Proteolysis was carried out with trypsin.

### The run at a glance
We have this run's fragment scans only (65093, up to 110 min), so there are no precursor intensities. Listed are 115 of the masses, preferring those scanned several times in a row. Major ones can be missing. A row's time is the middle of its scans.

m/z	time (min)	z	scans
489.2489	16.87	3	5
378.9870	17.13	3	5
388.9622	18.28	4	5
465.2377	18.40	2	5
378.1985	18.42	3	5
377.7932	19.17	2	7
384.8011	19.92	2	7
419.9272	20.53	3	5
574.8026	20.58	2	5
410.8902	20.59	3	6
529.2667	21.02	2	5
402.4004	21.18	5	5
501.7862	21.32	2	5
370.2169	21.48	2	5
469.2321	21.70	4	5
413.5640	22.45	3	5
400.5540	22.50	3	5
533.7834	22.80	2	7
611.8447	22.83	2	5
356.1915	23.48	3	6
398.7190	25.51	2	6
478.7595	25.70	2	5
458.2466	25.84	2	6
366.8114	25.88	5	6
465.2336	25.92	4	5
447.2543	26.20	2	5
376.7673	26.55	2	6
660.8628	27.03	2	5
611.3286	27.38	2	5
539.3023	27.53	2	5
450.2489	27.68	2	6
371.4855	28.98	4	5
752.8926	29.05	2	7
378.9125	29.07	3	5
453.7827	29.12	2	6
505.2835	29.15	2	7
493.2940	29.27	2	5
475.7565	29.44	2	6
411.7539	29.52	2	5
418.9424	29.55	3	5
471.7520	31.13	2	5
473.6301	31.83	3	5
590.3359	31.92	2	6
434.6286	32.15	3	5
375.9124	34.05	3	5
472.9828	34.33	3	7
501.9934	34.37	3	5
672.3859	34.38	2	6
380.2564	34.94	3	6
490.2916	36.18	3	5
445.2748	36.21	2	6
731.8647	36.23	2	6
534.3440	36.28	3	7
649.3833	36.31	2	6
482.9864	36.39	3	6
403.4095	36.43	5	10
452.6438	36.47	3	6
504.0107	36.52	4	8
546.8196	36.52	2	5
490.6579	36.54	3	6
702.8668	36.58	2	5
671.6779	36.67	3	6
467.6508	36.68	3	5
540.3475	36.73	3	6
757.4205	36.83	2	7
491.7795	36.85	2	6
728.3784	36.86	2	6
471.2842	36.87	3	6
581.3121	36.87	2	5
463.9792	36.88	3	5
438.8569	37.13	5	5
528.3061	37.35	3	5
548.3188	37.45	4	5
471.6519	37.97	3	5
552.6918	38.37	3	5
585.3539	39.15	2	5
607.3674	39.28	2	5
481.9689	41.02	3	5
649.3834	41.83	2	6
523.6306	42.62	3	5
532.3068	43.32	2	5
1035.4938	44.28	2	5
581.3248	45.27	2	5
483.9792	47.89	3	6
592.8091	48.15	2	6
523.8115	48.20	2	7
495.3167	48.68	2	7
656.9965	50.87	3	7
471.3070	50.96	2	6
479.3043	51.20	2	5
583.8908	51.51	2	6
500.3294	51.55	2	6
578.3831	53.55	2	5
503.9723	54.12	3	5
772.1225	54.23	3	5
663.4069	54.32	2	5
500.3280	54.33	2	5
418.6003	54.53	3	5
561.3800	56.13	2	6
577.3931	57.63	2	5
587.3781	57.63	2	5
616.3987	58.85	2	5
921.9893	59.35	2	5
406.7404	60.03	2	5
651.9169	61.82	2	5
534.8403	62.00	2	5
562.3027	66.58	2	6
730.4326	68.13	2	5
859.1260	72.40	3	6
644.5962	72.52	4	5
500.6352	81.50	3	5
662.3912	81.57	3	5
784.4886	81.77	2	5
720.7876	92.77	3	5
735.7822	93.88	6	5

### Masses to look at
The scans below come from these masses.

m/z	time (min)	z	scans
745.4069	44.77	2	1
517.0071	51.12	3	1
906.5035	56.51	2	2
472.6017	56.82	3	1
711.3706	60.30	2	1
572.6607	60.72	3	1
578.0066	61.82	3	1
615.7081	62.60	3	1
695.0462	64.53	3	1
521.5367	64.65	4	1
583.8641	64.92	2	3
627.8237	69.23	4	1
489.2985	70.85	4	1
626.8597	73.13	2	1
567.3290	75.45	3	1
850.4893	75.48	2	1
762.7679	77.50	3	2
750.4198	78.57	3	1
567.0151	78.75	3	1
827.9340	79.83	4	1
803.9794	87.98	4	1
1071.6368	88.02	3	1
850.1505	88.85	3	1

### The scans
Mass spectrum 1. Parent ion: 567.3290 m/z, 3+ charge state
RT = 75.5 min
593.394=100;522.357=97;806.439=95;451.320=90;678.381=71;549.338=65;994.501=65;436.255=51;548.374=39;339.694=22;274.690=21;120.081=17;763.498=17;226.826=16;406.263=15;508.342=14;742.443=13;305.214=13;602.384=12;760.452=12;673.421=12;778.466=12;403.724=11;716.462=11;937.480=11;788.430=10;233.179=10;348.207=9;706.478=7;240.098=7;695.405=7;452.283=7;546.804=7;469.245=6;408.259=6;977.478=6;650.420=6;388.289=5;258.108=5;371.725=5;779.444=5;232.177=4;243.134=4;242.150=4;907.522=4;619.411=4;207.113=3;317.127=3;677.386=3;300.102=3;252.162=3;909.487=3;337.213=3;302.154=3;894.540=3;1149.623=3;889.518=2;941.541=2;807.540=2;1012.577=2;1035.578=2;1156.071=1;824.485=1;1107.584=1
Suggested sequence: [TMTpro]-MLEQMGIAAK[TMTpro] 0.99
Peak annotations:
m/z 240.098: int(EQ-18)
m/z 242.150: int(GIA)
m/z 243.134: int(LE)
m/z 258.108: int(EQ)
m/z 302.154: int(MGI)
m/z 305.214: tag ion
m/z 317.127: int(QMG)
m/z 408.259: a1
m/z 436.255: b1
m/z 451.320: y1
m/z 522.357: y2
m/z 549.338: b2
m/z 593.394: y3
m/z 678.381: b3
m/z 706.478: y4
m/z 763.498: y5
m/z 788.430: b4-18
m/z 806.439: b4
m/z 894.540: y6
m/z 909.487: a5
m/z 937.480: b5
m/z 977.478: b6-17
m/z 994.501: b6
m/z 1107.584: b7
Probably mixed in: [TMTpro]-TPVASFQGGFASVPAPK[TMTpro], 4+, precursor 568.08. Ions: y2 548.374, b3 602.384, y3 619.411, b4 673.421, y4 716.462, b5 760.452, b6 907.522, b7 1035.578, b9 1149.623

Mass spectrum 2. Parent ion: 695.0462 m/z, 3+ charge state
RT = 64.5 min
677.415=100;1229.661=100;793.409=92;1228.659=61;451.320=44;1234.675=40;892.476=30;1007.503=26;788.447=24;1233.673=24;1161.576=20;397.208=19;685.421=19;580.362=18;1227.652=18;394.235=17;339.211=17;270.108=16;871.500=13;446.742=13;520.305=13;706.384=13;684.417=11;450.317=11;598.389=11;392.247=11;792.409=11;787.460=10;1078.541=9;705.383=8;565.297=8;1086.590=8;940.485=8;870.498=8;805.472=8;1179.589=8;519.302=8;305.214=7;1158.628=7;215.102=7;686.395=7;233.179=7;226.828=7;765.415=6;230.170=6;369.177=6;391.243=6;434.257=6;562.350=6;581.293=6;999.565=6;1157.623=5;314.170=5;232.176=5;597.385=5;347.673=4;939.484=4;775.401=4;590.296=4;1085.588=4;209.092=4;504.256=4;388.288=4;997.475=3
Suggested sequence: [TMTpro]-EMEVVDATVQPEK[TMTpro] 0.99
Peak annotations:
m/z 215.102: int(VD)
m/z 305.214: tag ion
m/z 314.170: int(VVD)
m/z 339.211: y3(2+)
m/z 394.235: y4-18(2+)
m/z 434.257: b1
m/z 451.320: y1
m/z 562.350: y2-18
m/z 565.297: b2
m/z 580.362: y2
m/z 677.415: y3
m/z 686.395: y10-18(2+)
m/z 765.415: a4
m/z 775.401: b4-18
m/z 787.460: y4-18
m/z 788.447: y4-17
m/z 793.409: b4
m/z 805.472: y4
m/z 892.476: b5
m/z 1007.503: b6
m/z 1078.541: b7
m/z 1161.576: b8-18
m/z 1179.589: b8

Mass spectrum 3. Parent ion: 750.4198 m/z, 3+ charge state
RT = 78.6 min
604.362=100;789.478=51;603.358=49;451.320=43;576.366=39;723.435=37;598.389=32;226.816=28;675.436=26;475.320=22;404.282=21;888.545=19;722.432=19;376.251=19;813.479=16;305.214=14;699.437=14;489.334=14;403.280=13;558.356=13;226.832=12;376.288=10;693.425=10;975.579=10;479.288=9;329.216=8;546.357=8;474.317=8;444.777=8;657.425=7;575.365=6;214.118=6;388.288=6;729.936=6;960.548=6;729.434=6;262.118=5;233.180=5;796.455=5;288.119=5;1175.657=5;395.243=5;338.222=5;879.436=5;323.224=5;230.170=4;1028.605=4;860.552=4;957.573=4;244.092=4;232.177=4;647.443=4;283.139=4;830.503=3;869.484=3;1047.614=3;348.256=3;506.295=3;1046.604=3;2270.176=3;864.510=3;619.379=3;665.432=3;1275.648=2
Suggested sequence: [TMTpro]-ALSVNVSAENFNTFK[TMTpro] 0.99
Peak annotations:
m/z 214.118: int(VN)
m/z 244.092: int(EN)
m/z 262.118: int(NF)
m/z 288.119: int(SAE)
m/z 305.214: tag ion
m/z 348.256: a1
m/z 376.251: b1
m/z 451.320: y1
m/z 489.334: b2
m/z 558.356: b3-18
m/z 576.366: b3
m/z 598.389: y2
m/z 647.443: a4
m/z 657.425: b4-18
m/z 675.436: b4
m/z 699.437: y3
m/z 789.478: b5
m/z 796.455: y4-17
m/z 813.479: y4
m/z 860.552: a6
m/z 888.545: b6
m/z 957.573: b7-18
m/z 960.548: y5
m/z 975.579: b7
m/z 1028.605: b8-18
m/z 1175.657: b9

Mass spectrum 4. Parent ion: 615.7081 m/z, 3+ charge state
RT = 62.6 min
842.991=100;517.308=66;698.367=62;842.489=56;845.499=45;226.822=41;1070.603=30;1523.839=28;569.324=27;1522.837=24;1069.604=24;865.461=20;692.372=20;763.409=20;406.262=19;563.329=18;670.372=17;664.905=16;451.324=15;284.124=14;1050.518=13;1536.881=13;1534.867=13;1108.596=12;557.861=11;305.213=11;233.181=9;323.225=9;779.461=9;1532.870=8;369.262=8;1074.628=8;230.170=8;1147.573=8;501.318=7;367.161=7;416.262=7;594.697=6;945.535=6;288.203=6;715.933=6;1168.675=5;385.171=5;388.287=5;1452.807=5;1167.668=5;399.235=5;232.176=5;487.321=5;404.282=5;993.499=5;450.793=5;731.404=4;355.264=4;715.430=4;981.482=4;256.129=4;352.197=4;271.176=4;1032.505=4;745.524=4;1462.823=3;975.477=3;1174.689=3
Suggested sequence: [TMTpro]-K[TMTpro]YTLVDTAGLR 0.99
Peak annotations:
m/z 271.176: y2-17
m/z 288.203: y2
m/z 305.213: tag ion
m/z 369.262: b1(2+)
m/z 399.235: y4-17
m/z 416.262: y4
m/z 450.793: b2(2+)
m/z 501.318: b3(2+)
m/z 517.308: y5
m/z 557.861: b4(2+)
m/z 664.905: b6(2+)
m/z 715.430: b7(2+)
m/z 715.933: b7(2+) 13C
m/z 731.404: y7
m/z 779.461: b9(2+)
m/z 945.535: y9
m/z 1108.596: y10
Probably mixed in: [TMTpro]-TYEPGETAEFQLR, 3+, precursor 615.65. Ions: y4 563.329, b2 569.324, y5 692.372, b3 698.367, y6 763.409, b6 981.482, y8 993.499, y9 1050.518, y10 1147.573

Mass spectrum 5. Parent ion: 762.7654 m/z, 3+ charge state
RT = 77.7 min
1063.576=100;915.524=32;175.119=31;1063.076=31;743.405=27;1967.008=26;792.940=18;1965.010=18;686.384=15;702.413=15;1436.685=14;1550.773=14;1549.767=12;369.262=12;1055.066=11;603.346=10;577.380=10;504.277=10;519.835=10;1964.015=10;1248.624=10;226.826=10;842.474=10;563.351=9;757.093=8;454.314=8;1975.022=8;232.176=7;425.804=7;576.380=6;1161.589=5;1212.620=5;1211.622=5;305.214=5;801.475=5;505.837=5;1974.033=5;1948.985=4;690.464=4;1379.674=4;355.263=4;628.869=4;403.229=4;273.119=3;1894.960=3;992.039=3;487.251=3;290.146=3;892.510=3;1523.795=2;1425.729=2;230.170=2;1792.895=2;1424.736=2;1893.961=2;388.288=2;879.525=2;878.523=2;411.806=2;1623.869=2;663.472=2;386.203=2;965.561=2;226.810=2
Suggested sequence: [TMTpro]-K[TMTpro]LGMSMDNVVVTLDR 0.99
Peak annotations:
m/z 175.119: y1
m/z 273.119: y2-17
m/z 290.146: y2
m/z 305.214: tag ion
m/z 369.262: b1(2+)
m/z 386.203: y3-17
m/z 403.229: y3
m/z 425.804: b2(2+)
m/z 454.314: b3(2+)
m/z 487.251: y4-17
m/z 504.277: y4
m/z 519.835: b4(2+)
m/z 563.351: b5(2+)
m/z 603.346: y5
m/z 628.869: b6(2+)
m/z 686.384: b7(2+)
m/z 702.413: y6
m/z 743.405: b8(2+)
m/z 757.093: precursor-17(3+)
m/z 792.940: b9(2+)
m/z 801.475: y7
m/z 842.474: b10(2+)
m/z 915.524: y8
m/z 1161.589: y10
m/z 1248.624: y11
m/z 1379.674: y12
m/z 1436.685: y13
m/z 1549.767: y14
m/z 1550.773: y14 13C

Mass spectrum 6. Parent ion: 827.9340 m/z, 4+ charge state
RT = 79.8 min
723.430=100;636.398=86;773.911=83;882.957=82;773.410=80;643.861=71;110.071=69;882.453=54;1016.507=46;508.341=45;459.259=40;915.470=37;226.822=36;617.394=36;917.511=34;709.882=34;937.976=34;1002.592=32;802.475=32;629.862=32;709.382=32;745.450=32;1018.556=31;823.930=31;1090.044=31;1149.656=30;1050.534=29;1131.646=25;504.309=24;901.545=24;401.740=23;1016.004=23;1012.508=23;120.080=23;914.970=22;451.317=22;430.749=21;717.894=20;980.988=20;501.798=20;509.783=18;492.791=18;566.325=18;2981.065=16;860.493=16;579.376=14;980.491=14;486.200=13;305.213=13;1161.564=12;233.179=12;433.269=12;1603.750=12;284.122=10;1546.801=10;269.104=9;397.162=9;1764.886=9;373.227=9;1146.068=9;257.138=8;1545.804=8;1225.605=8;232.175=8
Suggested sequence: [TMTpro]-QALQGVTFHMQPGEMAFLTGHSGAGK[TMTpro] 0.99
Peak annotations:
m/z 110.071: imm H
m/z 120.080: imm F
m/z 269.104: int(HM)
m/z 284.122: int(PGE)
m/z 305.213: tag ion
m/z 397.162: int(HMQ)
m/z 430.749: y6(2+)
m/z 433.269: b1
m/z 451.317: y1
m/z 459.259: y7(2+)
m/z 486.200: int(PGEMA)
m/z 504.309: b2
m/z 508.341: y2
m/z 509.783: y8(2+)
m/z 566.325: y9(2+)
m/z 579.376: y3
m/z 617.394: b3
m/z 636.398: y4
m/z 643.861: b9(2+)
m/z 709.382: b10(2+)
m/z 709.882: b10(2+) 13C
m/z 723.430: y5
m/z 745.450: b4
m/z 773.410: b11(2+)
m/z 773.911: b11(2+) 13C
m/z 802.475: b5
m/z 860.493: y6
m/z 882.453: y15(2+)
m/z 882.957: y15(2+) 13C
m/z 901.545: b6
m/z 914.970: b14(2+)
m/z 915.470: b14(2+) 13C
m/z 917.511: y7
m/z 937.976: y16-17(2+)
m/z 980.491: b15(2+)
m/z 980.988: b15(2+) 13C
m/z 1002.592: b7
m/z 1016.004: b16(2+)
m/z 1016.507: b16(2+) 13C
m/z 1018.556: y8
m/z 1131.646: y9
m/z 1149.656: b8
m/z 1545.804: b11
m/z 1546.801: b11 13C

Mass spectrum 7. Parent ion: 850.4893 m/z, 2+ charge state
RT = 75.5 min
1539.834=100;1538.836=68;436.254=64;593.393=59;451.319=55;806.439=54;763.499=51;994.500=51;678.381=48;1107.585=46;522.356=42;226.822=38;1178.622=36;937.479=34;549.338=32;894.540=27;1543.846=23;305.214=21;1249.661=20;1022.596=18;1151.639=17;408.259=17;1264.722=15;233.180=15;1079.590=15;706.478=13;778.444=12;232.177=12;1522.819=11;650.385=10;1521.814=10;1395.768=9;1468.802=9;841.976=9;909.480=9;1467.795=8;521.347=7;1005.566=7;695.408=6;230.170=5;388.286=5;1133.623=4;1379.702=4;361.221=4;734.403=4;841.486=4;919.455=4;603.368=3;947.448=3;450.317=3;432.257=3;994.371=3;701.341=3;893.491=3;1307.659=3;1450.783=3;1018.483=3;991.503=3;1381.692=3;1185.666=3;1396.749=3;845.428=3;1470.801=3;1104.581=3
Same neutral mass as scan 1, in a different charge state and at about the same time. Recurring here: scan 1's b6, b7, y1, y2, y3, y4, y5 and y6.
Suggested sequence: [TMTpro]-MLEQMGIAAK[TMTpro] 0.99
Peak annotations:
m/z 305.214: tag ion
m/z 408.259: a1
m/z 436.254: b1
m/z 451.319: y1
m/z 521.347: a2
m/z 522.356: y2
m/z 549.338: b2
m/z 593.393: y3
m/z 650.385: a3
m/z 678.381: b3
m/z 706.478: y4
m/z 763.499: y5
m/z 778.444: a4
m/z 806.439: b4
m/z 841.486: precursor-18(2+)
m/z 841.976: precursor-17(2+)
m/z 894.540: y6
m/z 909.480: a5
m/z 937.479: b5
m/z 994.500: b6
m/z 1005.566: y7-17
m/z 1022.596: y7
m/z 1079.590: a7
m/z 1107.585: b7
m/z 1133.623: y8-18
m/z 1151.639: y8
m/z 1178.622: b8
m/z 1249.661: b9
m/z 1264.722: y9

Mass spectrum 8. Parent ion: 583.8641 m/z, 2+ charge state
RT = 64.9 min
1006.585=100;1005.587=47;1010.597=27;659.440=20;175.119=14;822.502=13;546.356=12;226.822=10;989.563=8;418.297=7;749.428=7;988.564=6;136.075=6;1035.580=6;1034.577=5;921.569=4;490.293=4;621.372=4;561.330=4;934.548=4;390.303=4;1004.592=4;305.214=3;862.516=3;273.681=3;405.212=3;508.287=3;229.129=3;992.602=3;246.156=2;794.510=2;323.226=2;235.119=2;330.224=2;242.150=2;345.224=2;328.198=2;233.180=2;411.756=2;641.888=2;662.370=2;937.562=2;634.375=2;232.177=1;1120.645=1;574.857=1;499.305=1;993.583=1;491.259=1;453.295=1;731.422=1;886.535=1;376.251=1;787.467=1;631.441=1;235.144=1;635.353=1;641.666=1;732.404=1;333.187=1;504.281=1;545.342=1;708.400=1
Suggested sequence: [TMTpro]-IQLYVAR 0.99
Peak annotations:
m/z 136.075: imm Y
m/z 175.119: y1
m/z 229.129: y2-17
m/z 246.156: y2
m/z 305.214: tag ion
m/z 328.198: y3-17
m/z 345.224: y3
m/z 390.303: a1
m/z 405.212: int(QLY)
m/z 418.297: b1
m/z 491.259: y4-17
m/z 504.281: int(QLYV)
m/z 508.287: y4
m/z 546.356: b2
m/z 574.857: precursor-18(2+)
m/z 621.372: y5
m/z 631.441: a3
m/z 659.440: b3
m/z 732.404: y6-17
m/z 749.428: y6
m/z 794.510: a4
m/z 822.502: b4
m/z 921.569: b5
m/z 992.602: b6

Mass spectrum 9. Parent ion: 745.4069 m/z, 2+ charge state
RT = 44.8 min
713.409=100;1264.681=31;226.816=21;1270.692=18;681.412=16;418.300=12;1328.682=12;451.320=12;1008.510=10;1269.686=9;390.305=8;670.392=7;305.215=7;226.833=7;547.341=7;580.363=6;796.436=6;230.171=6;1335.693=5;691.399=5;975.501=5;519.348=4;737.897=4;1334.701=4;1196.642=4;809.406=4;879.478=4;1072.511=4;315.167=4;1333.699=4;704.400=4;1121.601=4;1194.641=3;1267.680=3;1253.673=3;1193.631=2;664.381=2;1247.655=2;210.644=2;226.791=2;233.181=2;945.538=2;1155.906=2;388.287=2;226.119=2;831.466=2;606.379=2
Suggested sequence: [TMTpro]-IEM[Oxidation]DTEK[TMTpro] 0.99
Peak annotations:
m/z 305.215: tag ion
m/z 390.305: a1
m/z 418.300: b1
m/z 451.320: y1
m/z 519.348: a2
m/z 547.341: b2
m/z 580.363: y2
m/z 664.381: y3-17
m/z 681.412: y3
m/z 713.409: precursor-64(2+)
m/z 796.436: y4
m/z 809.406: b4
m/z 879.478: y5-64
m/z 975.501: b6-64
m/z 1072.511: y6

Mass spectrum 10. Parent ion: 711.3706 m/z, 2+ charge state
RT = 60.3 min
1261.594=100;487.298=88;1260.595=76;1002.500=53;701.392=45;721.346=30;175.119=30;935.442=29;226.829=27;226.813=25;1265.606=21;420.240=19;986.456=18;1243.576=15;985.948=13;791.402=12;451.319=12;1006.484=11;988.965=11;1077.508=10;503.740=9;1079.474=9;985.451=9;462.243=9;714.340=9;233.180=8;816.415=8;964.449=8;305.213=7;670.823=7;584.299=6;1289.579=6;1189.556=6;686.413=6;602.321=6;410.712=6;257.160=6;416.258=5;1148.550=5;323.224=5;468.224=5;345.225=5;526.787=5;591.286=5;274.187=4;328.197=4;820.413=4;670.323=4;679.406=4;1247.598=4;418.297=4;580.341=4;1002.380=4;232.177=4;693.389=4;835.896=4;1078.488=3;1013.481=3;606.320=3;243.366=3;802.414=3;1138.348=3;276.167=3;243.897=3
Suggested sequence: [TMTpro]-DWDVN[Deamidated]AAAVR 0.99
Peak annotations:
m/z 175.119: y1
m/z 257.160: y2-17
m/z 274.187: y2
m/z 305.213: tag ion
m/z 328.197: y3-17
m/z 345.225: y3
m/z 416.258: y4
m/z 420.240: b1
m/z 487.298: y5
m/z 602.321: y6
m/z 606.320: b2
m/z 701.392: y7
m/z 721.346: b3
m/z 816.415: y8
m/z 820.413: b4
m/z 935.442: b5
m/z 1002.500: y9
m/z 1006.484: b6
m/z 1077.508: b7
m/z 1148.550: b8

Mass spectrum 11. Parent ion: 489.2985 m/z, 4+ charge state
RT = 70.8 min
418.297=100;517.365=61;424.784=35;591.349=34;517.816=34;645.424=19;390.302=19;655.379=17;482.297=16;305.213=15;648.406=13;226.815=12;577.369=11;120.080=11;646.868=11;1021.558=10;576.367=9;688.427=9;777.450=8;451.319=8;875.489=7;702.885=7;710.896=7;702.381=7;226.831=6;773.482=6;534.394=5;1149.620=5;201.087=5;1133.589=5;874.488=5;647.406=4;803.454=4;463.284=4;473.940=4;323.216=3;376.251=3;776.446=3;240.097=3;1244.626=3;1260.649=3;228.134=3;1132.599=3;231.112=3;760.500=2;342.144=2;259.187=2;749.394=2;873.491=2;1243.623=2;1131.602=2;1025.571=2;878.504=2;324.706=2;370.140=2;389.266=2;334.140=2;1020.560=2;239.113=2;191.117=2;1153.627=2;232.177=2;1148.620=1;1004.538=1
Suggested sequence: [TMTpro]-LVQQFADAGIRK[TMTpro] 0.99
Peak annotations:
m/z 120.080: imm F
m/z 228.134: int(VQ)
m/z 305.213: tag ion
m/z 334.140: int(FAD)
m/z 389.266: y4(2+)
m/z 390.302: a1
m/z 418.297: b1
m/z 424.784: y5(2+)
m/z 451.319: y1
m/z 482.297: y6(2+)
m/z 517.365: b2
m/z 517.816: y7(2+)
m/z 591.349: y8(2+)
m/z 645.424: b3
m/z 646.868: y9-17(2+)
m/z 655.379: y9(2+)
m/z 710.896: y10-17(2+)
m/z 760.500: y4-17
m/z 773.482: b4

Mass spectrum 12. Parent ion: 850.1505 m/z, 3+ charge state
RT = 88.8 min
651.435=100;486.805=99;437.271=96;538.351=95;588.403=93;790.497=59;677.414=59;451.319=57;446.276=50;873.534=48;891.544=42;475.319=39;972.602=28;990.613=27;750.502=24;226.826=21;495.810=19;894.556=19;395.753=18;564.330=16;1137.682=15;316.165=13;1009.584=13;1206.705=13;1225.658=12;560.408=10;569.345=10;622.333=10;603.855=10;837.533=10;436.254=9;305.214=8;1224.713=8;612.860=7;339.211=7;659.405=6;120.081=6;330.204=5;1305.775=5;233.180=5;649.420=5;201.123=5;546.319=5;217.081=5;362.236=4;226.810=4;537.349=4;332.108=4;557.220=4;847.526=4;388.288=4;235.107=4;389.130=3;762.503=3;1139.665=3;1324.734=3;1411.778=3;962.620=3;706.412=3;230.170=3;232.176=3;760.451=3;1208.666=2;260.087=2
Suggested sequence: [TMTpro]-TASLITVFSVSEDGSVLSK[TMTpro] 0.99
Peak annotations:
m/z 120.081: imm F
m/z 201.123: int(SL)
m/z 217.081: int(SE)
m/z 235.107: int(FS)
m/z 260.087: int(DGS)
m/z 305.214: tag ion
m/z 332.108: int(SED)
m/z 389.130: int(SEDG)
m/z 451.319: y1
m/z 538.351: y2
m/z 546.319: b3-18
m/z 564.330: b3
m/z 649.420: a4
m/z 651.435: y3
m/z 659.405: b4-18
m/z 677.414: b4
m/z 750.502: y4
m/z 762.503: a5
m/z 790.497: b5
m/z 837.533: y5
m/z 873.534: b6-18
m/z 891.544: b6
m/z 894.556: y6
m/z 962.620: a7
m/z 972.602: b7-18
m/z 990.613: b7
m/z 1009.584: y7
m/z 1137.682: b8
m/z 1206.705: b9-18
m/z 1224.713: b9
m/z 1225.658: y9
m/z 1305.775: b10-18
m/z 1324.734: y10

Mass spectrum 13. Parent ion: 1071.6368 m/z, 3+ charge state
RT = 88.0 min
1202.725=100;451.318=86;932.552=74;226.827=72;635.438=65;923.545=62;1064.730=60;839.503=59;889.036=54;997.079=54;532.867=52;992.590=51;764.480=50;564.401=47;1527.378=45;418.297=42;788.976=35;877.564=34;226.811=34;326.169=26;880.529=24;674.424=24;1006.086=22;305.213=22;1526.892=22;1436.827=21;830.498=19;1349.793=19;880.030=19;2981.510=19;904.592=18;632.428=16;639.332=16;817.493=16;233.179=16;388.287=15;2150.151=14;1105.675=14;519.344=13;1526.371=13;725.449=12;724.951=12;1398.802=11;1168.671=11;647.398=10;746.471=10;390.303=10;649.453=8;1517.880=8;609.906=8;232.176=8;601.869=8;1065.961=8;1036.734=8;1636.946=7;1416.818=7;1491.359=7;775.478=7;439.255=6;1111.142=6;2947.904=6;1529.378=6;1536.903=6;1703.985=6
Suggested sequence: [TMTpro]-ITLK[TMTpro]PGETQTVSFPIDIEALK[TMTpro] 0.99
Peak annotations:
m/z 305.213: tag ion
m/z 326.169: int(PID)
m/z 390.303: a1
m/z 418.297: b1
m/z 439.255: int(PIDI)
m/z 451.318: y1
m/z 519.344: b2
m/z 532.867: b4(2+)
m/z 564.401: y2
m/z 601.869: y8(2+)
m/z 609.906: b6(2+)
m/z 632.428: b3
m/z 635.438: y3
m/z 639.332: int(PIDIEA)
m/z 674.424: b7(2+)
m/z 724.951: b8(2+)
m/z 725.449: b8(2+) 13C
m/z 746.471: y4-18
m/z 764.480: y4
m/z 788.976: b9(2+)
m/z 830.498: b10-18(2+)
m/z 839.503: b10(2+)
m/z 877.564: y5
m/z 880.030: b11-18(2+)
m/z 880.529: b11-17(2+)
m/z 889.036: b11(2+)
m/z 923.545: b12-18(2+)
m/z 932.552: b12(2+)
m/z 992.590: y6
m/z 997.079: b13-18(2+)
m/z 1006.086: b13(2+)
m/z 1036.734: a4
m/z 1064.730: b4
m/z 1065.961: precursor-17(3+)
m/z 1105.675: y7
m/z 1168.671: b16(2+)
m/z 1202.725: y8
m/z 1349.793: y9
m/z 1436.827: y10
m/z 1517.880: y11-18
m/z 1636.946: y12

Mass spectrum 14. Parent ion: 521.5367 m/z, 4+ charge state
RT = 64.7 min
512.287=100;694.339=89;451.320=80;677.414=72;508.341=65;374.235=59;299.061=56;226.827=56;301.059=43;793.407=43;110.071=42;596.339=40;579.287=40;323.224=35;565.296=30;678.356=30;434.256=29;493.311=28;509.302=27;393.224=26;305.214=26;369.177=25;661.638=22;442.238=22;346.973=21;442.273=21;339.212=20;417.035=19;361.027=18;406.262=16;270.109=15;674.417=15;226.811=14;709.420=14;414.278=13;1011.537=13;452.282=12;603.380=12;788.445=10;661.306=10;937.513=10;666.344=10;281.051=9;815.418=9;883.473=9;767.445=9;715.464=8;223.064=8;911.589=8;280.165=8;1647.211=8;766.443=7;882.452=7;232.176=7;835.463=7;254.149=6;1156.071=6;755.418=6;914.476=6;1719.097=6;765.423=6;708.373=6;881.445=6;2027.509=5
Same neutral mass as scan 2, at another charge and at about the same time. Shared peaks include that scan's b1, b2, b4, y1, y3 and y3(2+).
Suggested sequence: [TMTpro]-EMEVVDATVQPEK[TMTpro] 0.99
Peak annotations:
m/z 305.214: tag ion
m/z 339.212: y3(2+)
m/z 406.262: a1
m/z 434.256: b1
m/z 451.320: y1
m/z 565.296: b2
m/z 666.344: a3
m/z 677.414: y3
m/z 694.339: b3
m/z 788.445: y4-17
m/z 793.407: b4

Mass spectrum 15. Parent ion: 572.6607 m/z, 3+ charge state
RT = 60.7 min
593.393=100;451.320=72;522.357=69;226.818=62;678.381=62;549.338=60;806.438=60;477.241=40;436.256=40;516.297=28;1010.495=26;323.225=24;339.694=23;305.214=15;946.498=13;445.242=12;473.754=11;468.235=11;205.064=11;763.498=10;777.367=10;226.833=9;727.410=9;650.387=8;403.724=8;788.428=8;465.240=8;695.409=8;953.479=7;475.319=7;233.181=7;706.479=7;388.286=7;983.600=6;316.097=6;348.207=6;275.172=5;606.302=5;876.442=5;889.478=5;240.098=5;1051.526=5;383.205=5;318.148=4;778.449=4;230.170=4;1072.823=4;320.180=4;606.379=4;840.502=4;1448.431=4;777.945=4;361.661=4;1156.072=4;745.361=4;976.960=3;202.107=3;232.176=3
Compared with scan 1, this peptide measures about 16.00 Da heavier. The peaks in common include scan 1's b2, b3, b4, y1, y2, y3, y4 and y5. Moved by the same mass: that scan's b5 to 953.479, b6 to 1010.495.
Suggested sequence: [TMTpro]-MLEQM[Oxidation]GIAAK[TMTpro] 0.99
Peak annotations:
m/z 205.064: int(M[Oxidation]G)
m/z 305.214: tag ion
m/z 318.148: int(M[Oxidation]GI)
m/z 436.256: b1
m/z 451.320: y1
m/z 522.357: y2
m/z 549.338: b2
m/z 593.393: y3
m/z 650.387: a3
m/z 678.381: b3
m/z 706.479: y4
m/z 763.498: y5
m/z 778.449: a4
m/z 788.428: b4-18
m/z 806.438: b4
m/z 889.478: b5-64
m/z 946.498: b6-64
m/z 953.479: b5
m/z 1010.495: b6

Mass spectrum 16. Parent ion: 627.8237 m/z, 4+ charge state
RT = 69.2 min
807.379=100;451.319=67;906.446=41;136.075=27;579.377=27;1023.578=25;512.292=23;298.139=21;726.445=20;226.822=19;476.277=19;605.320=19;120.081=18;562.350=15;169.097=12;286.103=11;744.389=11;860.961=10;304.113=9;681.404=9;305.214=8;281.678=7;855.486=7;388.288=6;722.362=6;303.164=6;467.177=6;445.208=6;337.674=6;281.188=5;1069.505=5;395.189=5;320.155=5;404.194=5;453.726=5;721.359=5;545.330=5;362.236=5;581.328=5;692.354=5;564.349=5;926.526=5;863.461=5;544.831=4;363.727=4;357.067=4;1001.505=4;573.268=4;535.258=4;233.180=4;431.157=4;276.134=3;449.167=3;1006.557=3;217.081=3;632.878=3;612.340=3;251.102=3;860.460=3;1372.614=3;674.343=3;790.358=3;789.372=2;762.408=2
Suggested sequence: [TMTpro]-GNESDVYSSEIPAEFQK[TMTpro] 0.99
Peak annotations:
m/z 120.081: imm F
m/z 136.075: imm Y
m/z 169.097: int(PA)
m/z 217.081: int(ES)
m/z 251.102: int(YS)
m/z 276.134: int(FQ)
m/z 281.678: y2-17(2+)
m/z 286.103: int(SSE-18)
m/z 298.139: int(PAE)
m/z 304.113: int(SSE)
m/z 305.214: tag ion
m/z 362.236: b1
m/z 363.727: y3(2+)
m/z 445.208: int(PAEF)
m/z 451.319: y1
m/z 467.177: int(YSSE)
m/z 476.277: b2
m/z 512.292: y6(2+)
m/z 562.350: y2-17
m/z 573.268: int(PAEFQ)
m/z 579.377: y2
m/z 605.320: b3
m/z 674.343: b4-18
m/z 692.354: b4
m/z 726.445: y3
m/z 789.372: b5-18
m/z 790.358: b5-17
m/z 807.379: b5
m/z 855.486: y4
m/z 906.446: b6
m/z 926.526: y5
m/z 1006.557: y6-17
m/z 1023.578: y6
m/z 1069.505: b7
m/z 1372.614: b10

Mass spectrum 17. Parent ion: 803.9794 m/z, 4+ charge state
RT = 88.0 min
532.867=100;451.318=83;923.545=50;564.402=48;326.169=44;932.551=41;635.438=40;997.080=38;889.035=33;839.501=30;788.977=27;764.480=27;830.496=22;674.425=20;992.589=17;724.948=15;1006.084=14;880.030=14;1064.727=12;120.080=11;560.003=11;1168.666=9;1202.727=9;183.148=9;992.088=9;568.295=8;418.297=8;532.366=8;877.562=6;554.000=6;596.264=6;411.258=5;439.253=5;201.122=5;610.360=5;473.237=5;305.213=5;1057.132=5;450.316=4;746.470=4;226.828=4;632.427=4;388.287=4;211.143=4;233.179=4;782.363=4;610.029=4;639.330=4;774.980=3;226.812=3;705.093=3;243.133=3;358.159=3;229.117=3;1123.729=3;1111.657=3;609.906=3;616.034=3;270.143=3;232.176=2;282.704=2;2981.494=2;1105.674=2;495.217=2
The same neutral mass as scan 13, in a different charge state and at about the same time. Shared peaks include scan 13's y1, y2, y3, y4, y5, y6, y7 and y8.
Suggested sequence: [TMTpro]-ITLK[TMTpro]PGETQTVSFPIDIEALK[TMTpro] 0.99
Peak annotations:
m/z 120.080: imm F
m/z 183.148: int(PI-28)
m/z 201.122: int(TV)
m/z 211.143: int(PI)
m/z 229.117: int(ID)
m/z 243.133: int(IE)
m/z 282.704: y2(2+)
m/z 305.213: tag ion
m/z 326.169: int(PID)
m/z 358.159: int(DIE)
m/z 418.297: b1
m/z 439.253: int(PIDI)
m/z 451.318: y1
m/z 473.237: int(FPID)
m/z 532.867: b4(2+)
m/z 564.402: y2
m/z 568.295: int(PIDIE)
m/z 609.906: b6(2+)
m/z 632.427: b3
m/z 635.438: y3
m/z 639.330: int(PIDIEA)
m/z 674.425: b7(2+)
m/z 724.948: b8(2+)
m/z 746.470: y4-18
m/z 764.480: y4
m/z 788.977: b9(2+)
m/z 830.496: b10-18(2+)
m/z 839.501: b10(2+)
m/z 877.562: y5
m/z 880.030: b11-18(2+)
m/z 889.035: b11(2+)
m/z 923.545: b12-18(2+)
m/z 932.551: b12(2+)
m/z 992.589: y6
m/z 997.080: b13-18(2+)
m/z 1006.084: b13(2+)
m/z 1064.727: b4
m/z 1105.674: y7
m/z 1168.666: b16(2+)
m/z 1202.727: y8

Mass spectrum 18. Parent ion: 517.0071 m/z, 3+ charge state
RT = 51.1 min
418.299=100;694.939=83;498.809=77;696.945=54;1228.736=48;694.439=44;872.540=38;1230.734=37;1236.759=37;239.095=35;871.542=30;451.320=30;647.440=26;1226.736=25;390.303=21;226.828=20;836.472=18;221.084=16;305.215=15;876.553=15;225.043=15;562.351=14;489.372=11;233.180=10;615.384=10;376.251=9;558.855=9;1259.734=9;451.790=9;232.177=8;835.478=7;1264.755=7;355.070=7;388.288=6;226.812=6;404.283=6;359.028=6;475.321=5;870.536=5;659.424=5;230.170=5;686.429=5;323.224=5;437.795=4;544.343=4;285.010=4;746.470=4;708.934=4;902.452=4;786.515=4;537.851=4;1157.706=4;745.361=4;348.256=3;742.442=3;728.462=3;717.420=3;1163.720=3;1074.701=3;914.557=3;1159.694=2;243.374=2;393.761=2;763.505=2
Suggested sequence: [TMTpro]-AVSIARPVK[TMTpro] 0.90
Peak annotations:
m/z 305.215: tag ion
m/z 348.256: a1
m/z 376.251: b1
m/z 393.761: y4-17(2+)
m/z 437.795: y5(2+)
m/z 451.320: y1
m/z 451.790: b6(2+)
m/z 475.321: b2
m/z 537.851: y7(2+)
m/z 544.343: b3-18
m/z 562.351: b3
m/z 647.440: y3
m/z 728.462: b5-18
m/z 746.470: b5
m/z 786.515: y4-17
m/z 1074.701: y7

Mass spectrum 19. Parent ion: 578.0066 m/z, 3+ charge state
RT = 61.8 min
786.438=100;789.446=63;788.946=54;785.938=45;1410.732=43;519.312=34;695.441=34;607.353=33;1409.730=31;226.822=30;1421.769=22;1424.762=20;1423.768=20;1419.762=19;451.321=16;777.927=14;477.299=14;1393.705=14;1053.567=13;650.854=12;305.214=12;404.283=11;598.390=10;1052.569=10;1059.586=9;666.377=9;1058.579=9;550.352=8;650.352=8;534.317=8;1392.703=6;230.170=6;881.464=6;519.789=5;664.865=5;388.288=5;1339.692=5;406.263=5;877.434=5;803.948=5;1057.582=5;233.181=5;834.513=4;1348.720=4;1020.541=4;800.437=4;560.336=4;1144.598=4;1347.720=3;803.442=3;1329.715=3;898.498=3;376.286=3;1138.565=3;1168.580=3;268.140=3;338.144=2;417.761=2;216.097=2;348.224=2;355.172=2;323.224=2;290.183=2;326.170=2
Suggested sequence: [TMTpro]-VDFSQRPFK[TMTpro] 0.99
Peak annotations:
m/z 305.214: tag ion
m/z 348.224: y3(2+)
m/z 376.286: a1
m/z 404.283: b1
m/z 417.761: y4-17(2+)
m/z 451.321: y1
m/z 519.312: b2
m/z 598.390: y2
m/z 607.353: y7(2+)
m/z 664.865: y8(2+)
m/z 666.377: b3
m/z 695.441: y3
m/z 834.513: y4-17
m/z 881.464: b5
m/z 1020.541: b6-17

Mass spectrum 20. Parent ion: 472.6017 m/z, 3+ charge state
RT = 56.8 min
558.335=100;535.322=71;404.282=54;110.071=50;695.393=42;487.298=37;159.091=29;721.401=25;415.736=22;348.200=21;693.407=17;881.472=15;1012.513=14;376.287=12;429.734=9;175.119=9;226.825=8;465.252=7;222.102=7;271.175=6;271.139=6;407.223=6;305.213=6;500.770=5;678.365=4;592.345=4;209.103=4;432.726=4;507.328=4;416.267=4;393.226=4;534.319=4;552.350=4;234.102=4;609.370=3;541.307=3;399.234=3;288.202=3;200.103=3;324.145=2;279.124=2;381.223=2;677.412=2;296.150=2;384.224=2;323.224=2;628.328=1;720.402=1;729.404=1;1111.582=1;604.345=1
Suggested sequence: [TMTpro]-VMWHAAQIR 0.99
Peak annotations:
m/z 110.071: imm H
m/z 159.091: imm W
m/z 175.119: y1
m/z 200.103: int(AQ)
m/z 209.103: int(HA)
m/z 271.139: int(AAQ)
m/z 271.175: y2-17
m/z 288.202: y2
m/z 296.150: int(WH-28)
m/z 305.213: tag ion
m/z 324.145: int(WH)
m/z 348.200: y6(2+)
m/z 376.287: a1
m/z 384.224: int(AAQI)
m/z 399.234: y3-17
m/z 404.282: b1
m/z 429.734: b4(2+)
m/z 432.726: y7-17(2+)
m/z 465.252: b5(2+)
m/z 487.298: y4
m/z 500.770: b6(2+)
m/z 507.328: a2
m/z 535.322: b2
m/z 541.307: y5-17
m/z 558.335: y5
m/z 678.365: y6-17
m/z 693.407: a3
m/z 695.393: y6
m/z 721.401: b3
m/z 881.472: y7
m/z 1012.513: y8

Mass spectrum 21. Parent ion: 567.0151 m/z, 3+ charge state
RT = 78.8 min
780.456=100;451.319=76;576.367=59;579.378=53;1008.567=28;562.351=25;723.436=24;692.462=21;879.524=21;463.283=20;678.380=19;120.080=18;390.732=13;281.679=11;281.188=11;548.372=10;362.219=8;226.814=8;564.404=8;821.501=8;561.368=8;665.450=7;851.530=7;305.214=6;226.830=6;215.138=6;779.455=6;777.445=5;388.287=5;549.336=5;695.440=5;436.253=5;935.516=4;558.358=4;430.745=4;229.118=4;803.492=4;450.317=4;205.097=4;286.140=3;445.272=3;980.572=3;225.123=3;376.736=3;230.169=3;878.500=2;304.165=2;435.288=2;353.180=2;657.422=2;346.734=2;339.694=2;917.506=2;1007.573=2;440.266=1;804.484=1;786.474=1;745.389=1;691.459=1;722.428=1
Suggested sequence: [TMTpro]-MIEVTGVTLK[TMTpro] 0.99
Peak annotations:
m/z 305.214: tag ion
m/z 436.253: b1
m/z 451.319: y1
m/z 549.336: b2
m/z 564.404: y2
m/z 665.450: y3
m/z 678.380: b3
m/z 777.445: b4
m/z 878.500: b5
m/z 917.506: b6-18
m/z 935.516: b6

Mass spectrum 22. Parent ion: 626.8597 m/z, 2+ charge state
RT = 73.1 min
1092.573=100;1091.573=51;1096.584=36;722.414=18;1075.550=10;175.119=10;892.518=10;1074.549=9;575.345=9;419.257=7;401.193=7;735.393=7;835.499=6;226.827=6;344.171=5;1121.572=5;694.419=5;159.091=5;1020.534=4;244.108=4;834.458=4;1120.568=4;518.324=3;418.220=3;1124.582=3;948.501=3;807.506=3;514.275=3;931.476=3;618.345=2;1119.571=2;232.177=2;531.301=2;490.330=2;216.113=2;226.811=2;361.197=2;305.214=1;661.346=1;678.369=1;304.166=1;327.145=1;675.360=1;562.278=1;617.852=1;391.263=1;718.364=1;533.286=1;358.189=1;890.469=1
Suggested sequence: [TMTpro]-NVGFIGWR 0.99
Peak annotations:
m/z 159.091: imm W
m/z 175.119: y1
m/z 304.166: int(VGF)
m/z 305.214: tag ion
m/z 344.171: y2-17
m/z 361.197: y2
m/z 391.263: a1
m/z 401.193: y3-17
m/z 418.220: y3
m/z 419.257: b1
m/z 490.330: a2
m/z 514.275: y4-17
m/z 518.324: b2
m/z 531.301: y4
m/z 575.345: b3
m/z 617.852: precursor-18(2+)
m/z 618.345: precursor-17(2+)
m/z 661.346: y5-17
m/z 678.369: y5
m/z 694.419: a4
m/z 718.364: y6-17
m/z 722.414: b4
m/z 735.393: y6
m/z 807.506: a5
m/z 834.458: y7
m/z 835.499: b5
m/z 892.518: b6

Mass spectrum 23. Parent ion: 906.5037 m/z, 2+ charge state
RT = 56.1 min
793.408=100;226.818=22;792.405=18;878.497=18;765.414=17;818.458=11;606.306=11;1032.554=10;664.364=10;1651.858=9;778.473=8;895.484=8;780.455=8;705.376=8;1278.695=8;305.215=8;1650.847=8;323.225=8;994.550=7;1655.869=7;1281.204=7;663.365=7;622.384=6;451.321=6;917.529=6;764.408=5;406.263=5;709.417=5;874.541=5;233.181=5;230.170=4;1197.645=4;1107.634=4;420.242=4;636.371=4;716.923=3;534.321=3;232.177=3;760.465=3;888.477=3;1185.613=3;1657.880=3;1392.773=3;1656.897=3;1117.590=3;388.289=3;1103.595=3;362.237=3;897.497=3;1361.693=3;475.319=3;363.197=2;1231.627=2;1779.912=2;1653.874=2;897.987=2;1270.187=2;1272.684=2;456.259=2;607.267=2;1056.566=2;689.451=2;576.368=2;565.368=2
Suggested sequence: [TMTpro]-N[Deamidated]GEVLVDASGNK[TMTpro] 0.99
Peak annotations:
m/z 305.215: tag ion
m/z 420.242: b1
m/z 451.321: y1
m/z 565.368: y2
m/z 606.306: b3
m/z 622.384: y3
m/z 705.376: b4
m/z 709.417: y4
m/z 780.455: y5
m/z 818.458: b5
m/z 895.484: y6
m/z 897.497: precursor-18(2+)
m/z 897.987: precursor-17(2+)
m/z 917.529: b6
m/z 994.550: y7
m/z 1032.554: b7
m/z 1103.595: b8
m/z 1107.634: y8
m/z 1361.693: b11
m/z 1392.773: y11

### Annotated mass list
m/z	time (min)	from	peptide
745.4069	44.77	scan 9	[TMTpro]-IEM[Oxidation]DTEK[TMTpro]
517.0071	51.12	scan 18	[TMTpro]-AVSIARPVK[TMTpro]
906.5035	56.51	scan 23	[TMTpro]-N[Deamidated]GEVLVDASGNK[TMTpro]
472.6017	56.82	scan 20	[TMTpro]-VMWHAAQIR
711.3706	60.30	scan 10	[TMTpro]-DWDVN[Deamidated]AAAVR
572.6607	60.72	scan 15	[TMTpro]-MLEQM[Oxidation]GIAAK[TMTpro]
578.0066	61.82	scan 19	[TMTpro]-VDFSQRPFK[TMTpro]
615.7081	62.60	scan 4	[TMTpro]-K[TMTpro]YTLVDTAGLR
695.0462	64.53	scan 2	[TMTpro]-EMEVVDATVQPEK[TMTpro]
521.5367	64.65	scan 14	[TMTpro]-EMEVVDATVQPEK[TMTpro]
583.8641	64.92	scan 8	[TMTpro]-IQLYVAR
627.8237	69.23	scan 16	[TMTpro]-GNESDVYSSEIPAEFQK[TMTpro]
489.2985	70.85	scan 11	[TMTpro]-LVQQFADAGIRK[TMTpro]
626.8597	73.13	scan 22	[TMTpro]-NVGFIGWR
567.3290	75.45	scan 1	[TMTpro]-MLEQMGIAAK[TMTpro]
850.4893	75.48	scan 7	[TMTpro]-MLEQMGIAAK[TMTpro]
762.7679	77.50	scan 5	[TMTpro]-K[TMTpro]LGMSMDNVVVTLDR
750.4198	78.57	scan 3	[TMTpro]-ALSVNVSAENFNTFK[TMTpro]
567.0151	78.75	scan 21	[TMTpro]-MIEVTGVTLK[TMTpro]
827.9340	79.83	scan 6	[TMTpro]-QALQGVTFHMQPGEMAFLTGHSGAGK[TMTpro]
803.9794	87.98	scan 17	[TMTpro]-ITLK[TMTpro]PGETQTVSFPIDIEALK[TMTpro]
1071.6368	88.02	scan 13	[TMTpro]-ITLK[TMTpro]PGETQTVSFPIDIEALK[TMTpro]
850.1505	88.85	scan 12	[TMTpro]-TASLITVFSVSEDGSVLSK[TMTpro]